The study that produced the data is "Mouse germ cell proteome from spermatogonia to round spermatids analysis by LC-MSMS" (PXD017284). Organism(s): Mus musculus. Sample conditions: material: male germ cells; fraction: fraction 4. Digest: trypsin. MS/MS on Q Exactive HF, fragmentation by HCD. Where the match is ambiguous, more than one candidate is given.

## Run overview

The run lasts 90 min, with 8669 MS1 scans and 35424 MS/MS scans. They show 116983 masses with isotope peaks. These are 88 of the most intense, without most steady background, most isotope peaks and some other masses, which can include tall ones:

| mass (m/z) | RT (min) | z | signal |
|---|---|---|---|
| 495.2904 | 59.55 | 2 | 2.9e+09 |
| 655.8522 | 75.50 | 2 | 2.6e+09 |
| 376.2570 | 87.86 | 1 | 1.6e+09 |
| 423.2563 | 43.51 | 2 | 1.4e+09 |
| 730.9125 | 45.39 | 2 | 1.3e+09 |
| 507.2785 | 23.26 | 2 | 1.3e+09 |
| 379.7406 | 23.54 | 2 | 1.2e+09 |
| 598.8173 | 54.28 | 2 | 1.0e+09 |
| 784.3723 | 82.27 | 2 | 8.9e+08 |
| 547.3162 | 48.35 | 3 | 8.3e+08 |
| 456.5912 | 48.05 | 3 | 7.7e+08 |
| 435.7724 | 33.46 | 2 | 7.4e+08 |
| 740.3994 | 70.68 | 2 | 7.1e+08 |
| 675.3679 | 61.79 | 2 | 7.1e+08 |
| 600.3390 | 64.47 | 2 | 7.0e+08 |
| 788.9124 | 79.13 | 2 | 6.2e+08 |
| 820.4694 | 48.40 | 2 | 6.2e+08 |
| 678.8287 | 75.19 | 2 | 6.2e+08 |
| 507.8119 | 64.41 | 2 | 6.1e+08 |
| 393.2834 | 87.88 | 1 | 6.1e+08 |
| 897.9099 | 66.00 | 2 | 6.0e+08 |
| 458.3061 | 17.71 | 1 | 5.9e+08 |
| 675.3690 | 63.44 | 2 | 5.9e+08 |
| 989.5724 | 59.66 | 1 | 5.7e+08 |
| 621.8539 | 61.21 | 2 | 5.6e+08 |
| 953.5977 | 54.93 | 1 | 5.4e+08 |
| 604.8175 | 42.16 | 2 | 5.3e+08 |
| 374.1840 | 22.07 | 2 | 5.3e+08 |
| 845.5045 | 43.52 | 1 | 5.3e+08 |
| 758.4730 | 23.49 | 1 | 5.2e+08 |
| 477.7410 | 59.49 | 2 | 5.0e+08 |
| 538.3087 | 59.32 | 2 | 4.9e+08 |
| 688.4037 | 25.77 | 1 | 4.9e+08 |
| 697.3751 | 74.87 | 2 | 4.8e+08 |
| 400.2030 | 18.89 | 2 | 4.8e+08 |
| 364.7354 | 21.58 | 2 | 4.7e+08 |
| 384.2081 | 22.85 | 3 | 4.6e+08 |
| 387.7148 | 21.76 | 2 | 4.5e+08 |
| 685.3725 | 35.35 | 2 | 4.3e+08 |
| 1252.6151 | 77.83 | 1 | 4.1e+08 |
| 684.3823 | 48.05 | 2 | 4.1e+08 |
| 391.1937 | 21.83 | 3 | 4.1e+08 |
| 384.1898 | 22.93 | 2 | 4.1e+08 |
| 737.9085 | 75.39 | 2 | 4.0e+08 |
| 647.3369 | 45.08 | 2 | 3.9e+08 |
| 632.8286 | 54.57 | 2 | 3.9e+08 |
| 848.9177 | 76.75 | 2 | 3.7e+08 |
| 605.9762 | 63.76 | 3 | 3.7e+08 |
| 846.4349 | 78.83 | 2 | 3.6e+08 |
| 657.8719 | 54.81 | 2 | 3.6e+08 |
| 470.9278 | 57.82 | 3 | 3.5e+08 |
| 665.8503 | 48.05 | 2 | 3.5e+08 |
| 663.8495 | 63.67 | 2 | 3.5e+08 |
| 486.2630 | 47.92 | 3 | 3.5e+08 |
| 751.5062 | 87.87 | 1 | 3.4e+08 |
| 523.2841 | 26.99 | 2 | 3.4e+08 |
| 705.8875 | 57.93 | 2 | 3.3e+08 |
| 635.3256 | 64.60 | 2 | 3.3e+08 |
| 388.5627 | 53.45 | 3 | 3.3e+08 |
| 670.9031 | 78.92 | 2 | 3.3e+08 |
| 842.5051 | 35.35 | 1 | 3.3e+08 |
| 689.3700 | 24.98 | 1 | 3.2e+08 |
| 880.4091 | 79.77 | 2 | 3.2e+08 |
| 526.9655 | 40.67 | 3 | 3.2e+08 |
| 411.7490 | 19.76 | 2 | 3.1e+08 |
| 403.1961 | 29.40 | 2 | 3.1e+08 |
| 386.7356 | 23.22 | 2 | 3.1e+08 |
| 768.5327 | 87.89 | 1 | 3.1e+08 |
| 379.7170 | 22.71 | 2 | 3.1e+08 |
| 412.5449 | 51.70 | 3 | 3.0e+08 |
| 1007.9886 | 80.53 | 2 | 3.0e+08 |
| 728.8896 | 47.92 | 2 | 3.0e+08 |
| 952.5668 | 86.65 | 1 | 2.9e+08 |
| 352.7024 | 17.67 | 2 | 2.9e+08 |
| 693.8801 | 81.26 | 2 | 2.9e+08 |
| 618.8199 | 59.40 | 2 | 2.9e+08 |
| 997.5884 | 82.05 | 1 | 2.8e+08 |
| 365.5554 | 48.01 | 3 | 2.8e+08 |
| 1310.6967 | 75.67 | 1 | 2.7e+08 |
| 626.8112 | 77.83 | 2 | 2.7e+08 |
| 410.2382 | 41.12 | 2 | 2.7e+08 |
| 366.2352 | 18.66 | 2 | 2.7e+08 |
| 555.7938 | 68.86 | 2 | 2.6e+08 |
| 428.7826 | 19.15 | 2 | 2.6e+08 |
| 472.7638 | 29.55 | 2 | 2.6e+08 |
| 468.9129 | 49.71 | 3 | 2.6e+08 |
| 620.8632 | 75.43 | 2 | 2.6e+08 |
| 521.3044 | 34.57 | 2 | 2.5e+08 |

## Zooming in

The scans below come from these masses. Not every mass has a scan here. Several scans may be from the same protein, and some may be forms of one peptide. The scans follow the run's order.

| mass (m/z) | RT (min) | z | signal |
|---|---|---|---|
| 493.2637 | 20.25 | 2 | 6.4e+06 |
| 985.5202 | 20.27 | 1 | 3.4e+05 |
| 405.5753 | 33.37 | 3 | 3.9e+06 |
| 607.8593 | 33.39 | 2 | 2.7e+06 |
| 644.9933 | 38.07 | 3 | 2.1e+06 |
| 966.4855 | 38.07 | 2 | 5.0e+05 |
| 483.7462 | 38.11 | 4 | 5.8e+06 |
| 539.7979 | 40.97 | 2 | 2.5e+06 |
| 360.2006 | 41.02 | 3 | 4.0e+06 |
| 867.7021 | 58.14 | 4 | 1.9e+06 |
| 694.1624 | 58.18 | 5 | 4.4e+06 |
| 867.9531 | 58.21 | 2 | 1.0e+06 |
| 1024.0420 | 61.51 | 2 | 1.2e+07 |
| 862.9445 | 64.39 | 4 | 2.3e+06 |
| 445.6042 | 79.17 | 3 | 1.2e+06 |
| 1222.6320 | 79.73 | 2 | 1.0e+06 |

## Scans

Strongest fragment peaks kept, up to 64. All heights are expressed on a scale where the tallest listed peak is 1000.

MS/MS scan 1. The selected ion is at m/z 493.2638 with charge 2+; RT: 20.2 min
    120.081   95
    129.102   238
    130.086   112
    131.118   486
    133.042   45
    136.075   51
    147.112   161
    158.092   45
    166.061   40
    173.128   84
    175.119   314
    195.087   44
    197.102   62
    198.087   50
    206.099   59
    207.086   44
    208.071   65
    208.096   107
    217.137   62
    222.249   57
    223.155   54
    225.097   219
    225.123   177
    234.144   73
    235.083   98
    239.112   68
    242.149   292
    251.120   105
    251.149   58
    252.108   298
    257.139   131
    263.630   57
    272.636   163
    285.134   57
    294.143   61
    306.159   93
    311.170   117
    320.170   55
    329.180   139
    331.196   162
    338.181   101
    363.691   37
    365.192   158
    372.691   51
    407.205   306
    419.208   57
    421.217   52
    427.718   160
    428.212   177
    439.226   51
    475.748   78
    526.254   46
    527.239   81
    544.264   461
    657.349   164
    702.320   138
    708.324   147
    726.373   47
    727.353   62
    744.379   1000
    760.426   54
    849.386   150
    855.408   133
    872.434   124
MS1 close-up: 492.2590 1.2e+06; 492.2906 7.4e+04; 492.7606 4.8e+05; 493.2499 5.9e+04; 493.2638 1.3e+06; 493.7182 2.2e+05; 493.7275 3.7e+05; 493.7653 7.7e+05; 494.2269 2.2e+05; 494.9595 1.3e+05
Assignment: LQSIHTMR
ID confidence: 0.99
Ion assignments: 158.092 -> y1-NH3, 175.119 -> y1, 223.155 -> internal-IH-CO, 225.123 -> b2-NH3, 239.112 -> internal-HT, 242.149 -> b2, 251.149 -> internal-IH, 263.630 -> y4-H2O++, 272.636 -> y4++, 306.159 -> y2, 311.170 -> b3-H2O, 320.170 -> y5-H2O++, 329.180 -> b3, 338.181 -> internal-SIH, 363.691 -> y6-H2O++, 372.691 -> y6++, 407.205 -> y3, 427.718 -> y7-H2O++, 428.212 -> y7-NH3++, 439.226 -> internal-SIHT, 526.254 -> y4-H2O, 527.239 -> y4-NH3, 544.264 -> y4, 657.349 -> y5, 726.373 -> y6-H2O, 727.353 -> y6-NH3, 744.379 -> y6, 855.408 -> y7-NH3, 872.434 -> y7

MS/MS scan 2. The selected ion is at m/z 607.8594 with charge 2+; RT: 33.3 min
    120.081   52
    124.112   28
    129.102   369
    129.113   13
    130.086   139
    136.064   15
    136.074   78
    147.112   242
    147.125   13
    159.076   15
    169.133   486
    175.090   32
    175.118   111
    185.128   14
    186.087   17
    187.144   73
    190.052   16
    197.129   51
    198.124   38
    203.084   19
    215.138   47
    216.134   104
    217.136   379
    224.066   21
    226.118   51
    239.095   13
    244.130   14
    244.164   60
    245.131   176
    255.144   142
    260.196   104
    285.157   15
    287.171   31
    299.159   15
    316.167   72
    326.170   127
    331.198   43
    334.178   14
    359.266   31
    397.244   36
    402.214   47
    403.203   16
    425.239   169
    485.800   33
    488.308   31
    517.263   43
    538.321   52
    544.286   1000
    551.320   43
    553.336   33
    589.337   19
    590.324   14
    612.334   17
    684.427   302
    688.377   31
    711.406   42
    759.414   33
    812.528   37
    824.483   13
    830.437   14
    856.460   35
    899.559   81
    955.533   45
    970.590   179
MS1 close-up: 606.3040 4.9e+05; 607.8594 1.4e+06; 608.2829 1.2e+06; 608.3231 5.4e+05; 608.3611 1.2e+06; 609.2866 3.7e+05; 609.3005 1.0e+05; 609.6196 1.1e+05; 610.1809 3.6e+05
Assignment: LMASKPVEVIK
ID confidence: 0.99
Ion assignments: 129.102 -> y1-H2O, 130.086 -> y1-NH3, 147.112 -> y1, 217.136 -> a2, 245.131 -> b2, 260.196 -> y2, 287.171 -> internal-ASK, 316.167 -> b3, 326.170 -> internal-PVE, 359.266 -> y3, 403.203 -> b4, 425.239 -> internal-PVEV, 485.800 -> y9++, 488.308 -> y4, 538.321 -> internal-PVEVI, 551.320 -> y10++, 684.427 -> y6, 812.528 -> y7, 856.460 -> b8, 899.559 -> y8, 955.533 -> b9, 970.590 -> y9

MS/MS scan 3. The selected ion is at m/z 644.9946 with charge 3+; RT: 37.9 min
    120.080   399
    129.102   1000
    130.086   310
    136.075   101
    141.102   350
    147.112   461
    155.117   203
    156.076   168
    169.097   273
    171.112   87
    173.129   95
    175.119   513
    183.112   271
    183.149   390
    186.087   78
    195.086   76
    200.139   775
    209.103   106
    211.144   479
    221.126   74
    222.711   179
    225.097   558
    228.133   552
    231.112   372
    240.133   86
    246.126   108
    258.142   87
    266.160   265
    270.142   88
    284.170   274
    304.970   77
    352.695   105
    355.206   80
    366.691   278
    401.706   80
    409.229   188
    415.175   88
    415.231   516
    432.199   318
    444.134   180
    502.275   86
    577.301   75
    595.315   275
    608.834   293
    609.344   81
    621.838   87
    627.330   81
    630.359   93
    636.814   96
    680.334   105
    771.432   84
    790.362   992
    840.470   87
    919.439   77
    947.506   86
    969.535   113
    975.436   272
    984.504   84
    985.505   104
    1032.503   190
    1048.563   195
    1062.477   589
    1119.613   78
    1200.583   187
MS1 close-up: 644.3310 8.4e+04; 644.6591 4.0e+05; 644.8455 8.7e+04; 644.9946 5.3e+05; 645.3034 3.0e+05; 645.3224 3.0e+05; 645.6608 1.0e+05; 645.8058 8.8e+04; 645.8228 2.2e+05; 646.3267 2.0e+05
Assignment: HSSILGHSEGSGPIAFAHK picked at isotope +1
ID confidence: 0.99
Ion assignments: 120.080 -> F immonium, 129.102 -> y1-H2O, 130.086 -> y1-NH3, 147.112 -> y1, 225.097 -> b2, 266.160 -> y2-H2O, 284.170 -> y2, 355.206 -> y3, 366.691 -> b7++, 502.275 -> y4, 577.301 -> b6-H2O, 595.315 -> b6, 680.334 -> b14++, 840.470 -> y8, 1200.583 -> y12

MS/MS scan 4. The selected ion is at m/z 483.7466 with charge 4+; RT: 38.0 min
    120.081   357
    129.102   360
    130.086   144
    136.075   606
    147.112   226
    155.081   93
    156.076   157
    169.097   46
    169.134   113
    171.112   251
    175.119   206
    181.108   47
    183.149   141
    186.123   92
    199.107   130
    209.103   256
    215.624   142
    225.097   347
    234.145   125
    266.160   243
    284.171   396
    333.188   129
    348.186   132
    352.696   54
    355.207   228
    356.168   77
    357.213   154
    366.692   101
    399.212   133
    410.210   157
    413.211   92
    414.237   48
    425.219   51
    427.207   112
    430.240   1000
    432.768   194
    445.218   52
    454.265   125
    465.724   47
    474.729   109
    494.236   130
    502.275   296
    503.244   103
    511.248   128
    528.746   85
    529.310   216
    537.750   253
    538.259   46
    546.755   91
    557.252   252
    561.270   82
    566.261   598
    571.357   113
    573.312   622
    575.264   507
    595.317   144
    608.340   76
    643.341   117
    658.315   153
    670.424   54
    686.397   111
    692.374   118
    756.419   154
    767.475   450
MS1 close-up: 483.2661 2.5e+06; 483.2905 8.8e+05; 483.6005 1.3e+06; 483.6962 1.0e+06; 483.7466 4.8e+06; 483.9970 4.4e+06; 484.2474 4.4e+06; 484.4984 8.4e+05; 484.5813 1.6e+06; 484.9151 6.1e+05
Assignment: HSSILGHSEGSGPIAFAHK
ID confidence: 0.99
Ion assignments: 120.081 -> F immonium, 129.102 -> y1-H2O, 130.086 -> y1-NH3, 147.112 -> y1, 155.081 -> internal-GP, 171.112 -> internal-LG, 181.108 -> internal-AH-CO, 209.103 -> internal-AH, 225.097 -> b2, 266.160 -> y2-H2O, 284.171 -> y2, 355.207 -> y3, 356.168 -> internal-FAH, 366.692 -> b7++, 410.210 -> b8++, 427.207 -> internal-AFAH, 465.724 -> b9-H2O++, 474.729 -> b9++, 494.236 -> b10-H2O++, 502.275 -> y4, 503.244 -> b10++, 537.750 -> b11-H2O++, 546.755 -> b11++, 566.261 -> b12-H2O++, 573.312 -> y5, 575.264 -> b12++, 595.317 -> b6, 686.397 -> y6

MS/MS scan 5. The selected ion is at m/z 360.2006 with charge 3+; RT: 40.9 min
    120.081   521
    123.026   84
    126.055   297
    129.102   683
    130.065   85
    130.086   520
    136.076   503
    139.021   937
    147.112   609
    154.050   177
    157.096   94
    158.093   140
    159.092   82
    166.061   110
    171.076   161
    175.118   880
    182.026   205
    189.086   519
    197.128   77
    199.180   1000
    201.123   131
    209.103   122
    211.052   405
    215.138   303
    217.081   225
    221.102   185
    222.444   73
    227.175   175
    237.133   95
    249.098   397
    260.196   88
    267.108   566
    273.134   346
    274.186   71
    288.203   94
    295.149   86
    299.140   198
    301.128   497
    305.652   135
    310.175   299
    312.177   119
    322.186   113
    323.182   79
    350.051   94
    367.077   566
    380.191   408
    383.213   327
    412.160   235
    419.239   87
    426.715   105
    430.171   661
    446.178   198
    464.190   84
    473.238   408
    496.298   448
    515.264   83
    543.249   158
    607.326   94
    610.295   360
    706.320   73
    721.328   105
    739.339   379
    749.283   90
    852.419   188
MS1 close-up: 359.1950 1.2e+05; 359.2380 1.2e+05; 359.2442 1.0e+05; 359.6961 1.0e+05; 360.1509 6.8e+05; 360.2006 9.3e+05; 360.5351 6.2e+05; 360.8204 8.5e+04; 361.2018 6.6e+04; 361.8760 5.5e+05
Assignment: ILLEHYYK
ID confidence: 0.99
Ion assignments: 129.102 -> y1-H2O, 130.086 -> y1-NH3, 136.076 -> Y immonium, 147.112 -> y1, 199.180 -> a2, 227.175 -> b2, 305.652 -> y4++, 310.175 -> y2, 380.191 -> internal-LEH, 412.160 -> internal-EHY-H2O, 426.715 -> y6++, 430.171 -> internal-EHY, 464.190 -> internal-HYY, 473.238 -> y3, 610.295 -> y4, 721.328 -> y5-H2O, 739.339 -> y5, 852.419 -> y6

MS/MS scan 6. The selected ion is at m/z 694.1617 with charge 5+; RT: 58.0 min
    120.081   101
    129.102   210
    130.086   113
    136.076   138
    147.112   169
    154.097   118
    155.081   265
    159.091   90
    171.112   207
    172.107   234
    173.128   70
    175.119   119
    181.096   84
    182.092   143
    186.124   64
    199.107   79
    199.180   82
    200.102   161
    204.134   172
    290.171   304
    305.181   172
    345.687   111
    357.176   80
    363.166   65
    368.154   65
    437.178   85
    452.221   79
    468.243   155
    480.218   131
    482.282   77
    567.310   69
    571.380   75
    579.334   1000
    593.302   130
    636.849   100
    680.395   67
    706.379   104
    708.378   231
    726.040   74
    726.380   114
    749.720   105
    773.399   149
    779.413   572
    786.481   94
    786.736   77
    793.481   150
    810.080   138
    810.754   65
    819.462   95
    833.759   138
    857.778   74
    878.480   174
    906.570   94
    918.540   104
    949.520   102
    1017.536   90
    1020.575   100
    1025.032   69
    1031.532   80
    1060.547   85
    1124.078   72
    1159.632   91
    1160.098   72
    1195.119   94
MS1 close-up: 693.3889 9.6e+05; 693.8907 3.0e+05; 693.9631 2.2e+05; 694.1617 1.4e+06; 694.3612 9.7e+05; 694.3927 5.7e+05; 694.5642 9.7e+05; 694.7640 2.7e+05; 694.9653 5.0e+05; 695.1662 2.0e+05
Assignment: QAPTASPASSAGHAVEVRPGLYLGGAAAVAEPGHLR picked at isotope +1
ID confidence: 0.90
Ion assignments: 136.076 -> Y immonium, 155.081 -> internal-PG, 171.112 -> internal-AV, 172.107 -> a2, 175.119 -> y1, 181.096 -> internal-PT-H2O, 182.092 -> b2-H2O, 199.107 -> internal-PT, 200.102 -> b2, 290.171 -> y5++, 345.687 -> y6-H2O++, 357.176 -> internal-PTAS, 482.282 -> y4, 579.334 -> y5, 708.378 -> y6, 773.399 -> b24+++, 779.413 -> y7, 878.480 -> y8, 949.520 -> y9

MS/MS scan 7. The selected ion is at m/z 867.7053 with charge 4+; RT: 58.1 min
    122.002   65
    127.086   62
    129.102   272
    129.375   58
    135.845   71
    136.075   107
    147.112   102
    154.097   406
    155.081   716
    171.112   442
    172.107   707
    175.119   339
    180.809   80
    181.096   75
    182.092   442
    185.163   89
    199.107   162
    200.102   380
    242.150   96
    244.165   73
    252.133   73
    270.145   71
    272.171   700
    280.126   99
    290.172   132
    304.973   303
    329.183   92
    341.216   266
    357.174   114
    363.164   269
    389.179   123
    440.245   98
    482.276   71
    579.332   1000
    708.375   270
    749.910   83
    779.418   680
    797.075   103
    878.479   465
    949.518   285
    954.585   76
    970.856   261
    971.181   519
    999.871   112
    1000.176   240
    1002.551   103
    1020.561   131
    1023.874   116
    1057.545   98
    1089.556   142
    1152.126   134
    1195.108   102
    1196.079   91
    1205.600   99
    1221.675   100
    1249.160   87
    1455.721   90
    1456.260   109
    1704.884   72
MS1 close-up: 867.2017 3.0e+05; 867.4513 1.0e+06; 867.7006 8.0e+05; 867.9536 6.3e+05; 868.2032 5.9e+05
Assignment: QAPTASPASSAGHAVEVRPGLYLGGAAAVAEPGHLR picked at isotope +2
ID confidence: 0.90
Ion assignments: 127.086 -> internal-PG-CO, 136.075 -> Y immonium, 155.081 -> internal-PG, 171.112 -> internal-AV, 172.107 -> a2, 175.119 -> y1, 181.096 -> internal-PT-H2O, 182.092 -> b2-H2O, 199.107 -> internal-PT, 200.102 -> b2, 242.150 -> internal-AAV, 252.133 -> internal-APT-H2O, 270.145 -> internal-APT, 280.126 -> b3-NH3, 290.172 -> y5++, 357.174 -> internal-PTAS, 440.245 -> y14+++, 482.276 -> y4, 579.332 -> y5, 708.375 -> y6, 779.418 -> y7, 878.479 -> y8, 949.518 -> y9, 970.856 -> y30+++, 999.871 -> y31+++, 1002.551 -> y20++, 1020.561 -> y10, 1089.556 -> y34+++, 1152.126 -> y23++, 1249.160 -> y25++

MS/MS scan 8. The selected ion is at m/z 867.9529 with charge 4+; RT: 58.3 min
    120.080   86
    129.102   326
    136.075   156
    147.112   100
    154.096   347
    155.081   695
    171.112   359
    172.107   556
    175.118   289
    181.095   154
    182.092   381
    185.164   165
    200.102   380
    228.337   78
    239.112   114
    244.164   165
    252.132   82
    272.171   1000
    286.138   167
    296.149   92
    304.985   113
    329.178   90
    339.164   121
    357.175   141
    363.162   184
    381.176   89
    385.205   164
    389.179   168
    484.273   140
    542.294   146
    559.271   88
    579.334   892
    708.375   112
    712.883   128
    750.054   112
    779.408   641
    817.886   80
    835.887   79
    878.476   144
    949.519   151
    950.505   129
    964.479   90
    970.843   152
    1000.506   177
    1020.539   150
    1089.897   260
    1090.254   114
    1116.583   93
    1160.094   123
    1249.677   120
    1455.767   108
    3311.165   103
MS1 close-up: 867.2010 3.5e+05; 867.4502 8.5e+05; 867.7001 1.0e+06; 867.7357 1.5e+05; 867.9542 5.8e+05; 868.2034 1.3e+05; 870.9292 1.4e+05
Assignment: QAPTASPASSAGHAVEVRPGLYLGGAAAVAEPGHLR picked at isotope +3
ID confidence: 0.90
Ion assignments: 136.075 -> Y immonium, 172.107 -> a2, 175.118 -> y1, 182.092 -> b2-H2O, 200.102 -> b2, 357.175 -> internal-PTAS, 381.176 -> b4-NH3, 579.334 -> y5, 708.375 -> y6, 779.408 -> y7, 878.476 -> y8, 949.519 -> y9, 970.843 -> y30+++, 1020.539 -> y10, 1455.767 -> y30++

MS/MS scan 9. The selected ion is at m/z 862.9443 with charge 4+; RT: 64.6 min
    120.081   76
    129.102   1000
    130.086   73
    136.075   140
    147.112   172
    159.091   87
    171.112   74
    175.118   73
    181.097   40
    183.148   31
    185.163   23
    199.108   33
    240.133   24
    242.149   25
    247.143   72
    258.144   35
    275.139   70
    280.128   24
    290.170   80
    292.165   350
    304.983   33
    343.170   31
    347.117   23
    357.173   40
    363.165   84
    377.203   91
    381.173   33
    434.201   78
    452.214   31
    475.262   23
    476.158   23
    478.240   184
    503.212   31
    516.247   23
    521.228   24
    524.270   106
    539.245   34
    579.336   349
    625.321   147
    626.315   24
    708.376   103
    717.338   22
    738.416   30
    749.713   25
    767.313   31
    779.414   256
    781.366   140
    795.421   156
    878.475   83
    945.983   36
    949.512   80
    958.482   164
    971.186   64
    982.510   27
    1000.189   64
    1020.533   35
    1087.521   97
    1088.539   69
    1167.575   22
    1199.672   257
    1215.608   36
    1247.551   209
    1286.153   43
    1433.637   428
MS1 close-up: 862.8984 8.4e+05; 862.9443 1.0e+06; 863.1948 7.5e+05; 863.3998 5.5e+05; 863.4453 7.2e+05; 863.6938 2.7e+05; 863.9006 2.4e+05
Assignment: [Gln->pyro-Glu]-QAPTASPASSAGHAVEVRPGLYLGGAAAVAEPGHLR
ID confidence: 0.90
Ion assignments: 136.075 -> Y immonium, 175.118 -> y1, 242.149 -> internal-AAV, 280.128 -> b3, 290.170 -> y5++, 357.173 -> internal-PTAS, 363.165 -> b4-H2O, 381.173 -> b4, 434.201 -> b5-H2O, 452.214 -> b5, 475.262 -> y9++, 521.228 -> b6-H2O, 539.245 -> b6, 579.336 -> y5, 708.376 -> y6, 779.414 -> y7, 878.475 -> y8, 949.512 -> y9, 1286.153 -> b28++

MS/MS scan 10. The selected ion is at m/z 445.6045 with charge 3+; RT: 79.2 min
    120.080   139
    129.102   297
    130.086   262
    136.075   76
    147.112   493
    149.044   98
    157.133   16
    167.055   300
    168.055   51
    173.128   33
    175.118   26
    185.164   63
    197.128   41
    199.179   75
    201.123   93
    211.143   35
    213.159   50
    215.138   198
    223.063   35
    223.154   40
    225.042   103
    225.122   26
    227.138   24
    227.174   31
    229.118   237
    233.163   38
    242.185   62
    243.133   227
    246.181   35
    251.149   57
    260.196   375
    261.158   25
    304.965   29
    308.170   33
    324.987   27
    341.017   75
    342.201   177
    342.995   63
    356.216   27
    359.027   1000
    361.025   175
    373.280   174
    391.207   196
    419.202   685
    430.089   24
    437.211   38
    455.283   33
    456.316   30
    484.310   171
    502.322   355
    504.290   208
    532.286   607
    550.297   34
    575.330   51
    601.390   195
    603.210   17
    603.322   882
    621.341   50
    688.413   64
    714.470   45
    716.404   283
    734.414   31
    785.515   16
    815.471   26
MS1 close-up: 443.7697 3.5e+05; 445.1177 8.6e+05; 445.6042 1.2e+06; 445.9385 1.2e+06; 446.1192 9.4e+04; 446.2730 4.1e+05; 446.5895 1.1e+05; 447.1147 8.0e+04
Assignment: EGIHLALVELLK
ID confidence: 0.98
Ion assignments: 129.102 -> y1-H2O, 130.086 -> y1-NH3, 147.112 -> y1, 185.164 -> internal-LV-CO, 199.179 -> internal-LL-CO, 201.123 -> internal-VE-CO, 213.159 -> internal-LV, 215.138 -> internal-EL-CO, 223.154 -> internal-IH-CO, 225.122 -> internal-EL-H2O, 227.174 -> internal-LL, 229.118 -> internal-VE, 242.185 -> y2-H2O, 243.133 -> internal-EL, 251.149 -> internal-IH, 260.196 -> y2, 308.170 -> internal-GIH, 342.201 -> internal-LVE, 356.216 -> internal-ELL, 373.280 -> y3, 419.202 -> b4-H2O, 437.211 -> b4, 455.283 -> internal-LVEL, 484.310 -> y4-H2O, 502.322 -> y4, 532.286 -> b5-H2O, 550.297 -> b5, 601.390 -> y5, 603.322 -> b6-H2O, 621.341 -> b6, 714.470 -> y6, 716.404 -> b7-H2O, 734.414 -> b7, 785.515 -> y7, 815.471 -> b8-H2O

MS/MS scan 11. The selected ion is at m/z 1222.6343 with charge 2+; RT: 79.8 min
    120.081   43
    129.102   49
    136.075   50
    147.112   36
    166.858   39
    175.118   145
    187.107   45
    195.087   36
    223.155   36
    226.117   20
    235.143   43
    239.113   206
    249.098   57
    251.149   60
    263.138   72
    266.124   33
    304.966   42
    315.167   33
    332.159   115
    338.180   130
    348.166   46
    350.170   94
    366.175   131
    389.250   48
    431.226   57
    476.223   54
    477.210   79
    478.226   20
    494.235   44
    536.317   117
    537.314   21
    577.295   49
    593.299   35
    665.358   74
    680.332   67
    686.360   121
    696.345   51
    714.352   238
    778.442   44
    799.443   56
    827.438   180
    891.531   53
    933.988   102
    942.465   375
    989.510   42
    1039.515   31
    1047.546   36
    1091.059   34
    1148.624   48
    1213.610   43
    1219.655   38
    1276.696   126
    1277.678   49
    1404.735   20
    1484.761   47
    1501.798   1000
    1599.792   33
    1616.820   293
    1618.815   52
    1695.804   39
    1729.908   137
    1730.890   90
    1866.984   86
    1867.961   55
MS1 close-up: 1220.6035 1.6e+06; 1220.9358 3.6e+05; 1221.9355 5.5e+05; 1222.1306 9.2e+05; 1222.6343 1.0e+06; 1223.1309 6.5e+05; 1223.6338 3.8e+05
Assignment: VYSVQHLDPQGAQELLEFTIR picked at isotope +1
ID confidence: 0.99
Ion assignments: 120.081 -> F immonium, 136.075 -> Y immonium, 175.118 -> y1, 187.107 -> internal-SV, 223.155 -> internal-HL-CO, 226.117 -> internal-PQ, 235.143 -> a2, 251.149 -> internal-HL, 263.138 -> b2, 266.124 -> internal-QH, 315.167 -> internal-SVQ, 332.159 -> b3-H2O, 350.170 -> b3, 366.175 -> internal-HLD, 389.250 -> y3, 431.226 -> b4-H2O, 478.226 -> internal-YSVQ, 494.235 -> internal-QHLD, 536.317 -> y4, 577.295 -> b5, 665.358 -> y5, 686.360 -> a6, 696.345 -> b6-H2O, 714.352 -> b6, 778.442 -> y6, 799.443 -> a7, 827.438 -> b7, 891.531 -> y7, 933.988 -> y16++, 942.465 -> b8, 989.510 -> y17-NH3++, 1039.515 -> b9, 1047.546 -> y18++, 1091.059 -> y19++, 1148.624 -> y9, 1213.610 -> parent-NH3++, 1219.655 -> y10, 1276.696 -> y11, 1404.735 -> y12, 1484.761 -> y13-NH3, 1501.798 -> y13, 1599.792 -> y14-NH3, 1616.820 -> y14, 1729.908 -> y15, 1866.984 -> y16

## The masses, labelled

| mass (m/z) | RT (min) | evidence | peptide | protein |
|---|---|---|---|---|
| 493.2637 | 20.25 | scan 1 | LQSIHTMR | Ints4 |
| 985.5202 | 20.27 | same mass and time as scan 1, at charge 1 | LQSIHTMR | Ints4 |
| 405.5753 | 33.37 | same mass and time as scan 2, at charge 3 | LMASKPVEVIK | Ints4 |
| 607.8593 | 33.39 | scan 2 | LMASKPVEVIK | Ints4 |
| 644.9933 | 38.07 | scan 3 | HSSILGHSEGSGPIAFAHK picked at isotope +1 | Dusp12 |
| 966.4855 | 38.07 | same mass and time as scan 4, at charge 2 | HSSILGHSEGSGPIAFAHK | Dusp12 |
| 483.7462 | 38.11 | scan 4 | HSSILGHSEGSGPIAFAHK | Dusp12 |
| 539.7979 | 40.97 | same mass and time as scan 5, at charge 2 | ILLEHYYK | Ints4 |
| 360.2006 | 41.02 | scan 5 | ILLEHYYK | Ints4 |
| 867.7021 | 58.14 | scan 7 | QAPTASPASSAGHAVEVRPGLYLGGAAAVAEPGHLR picked at isotope +2 | Dusp12 |
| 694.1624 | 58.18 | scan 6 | QAPTASPASSAGHAVEVRPGLYLGGAAAVAEPGHLR picked at isotope +1 | Dusp12 |
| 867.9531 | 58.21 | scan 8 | QAPTASPASSAGHAVEVRPGLYLGGAAAVAEPGHLR picked at isotope +3 | Dusp12 |
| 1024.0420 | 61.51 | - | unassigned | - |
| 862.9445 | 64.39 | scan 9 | [Gln->pyro-Glu]-QAPTASPASSAGHAVEVRPGLYLGGAAAVAEPGHLR | Dusp12 |
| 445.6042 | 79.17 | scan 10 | EGIHLALVELLK | Ints4 |
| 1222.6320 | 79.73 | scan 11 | VYSVQHLDPQGAQELLEFTIR picked at isotope +1 | Ints4 |

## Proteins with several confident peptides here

- Scans 1, 2, 5, 10 and 11: 5 peptides of Integrator complex subunit 4 (Ints4, Q8CIM8). These scans cover residues 76-83, 430-437, 481-492, 622-642 and 788-798 of its 964 residues.
- Scans 3, 4, 6, 7, 8 and 9: 2 peptides of Dual specificity protein phosphatase 12 (Dusp12, Q9D0T2). These scans cover residues 14-49 and 230-248 of its 339 residues.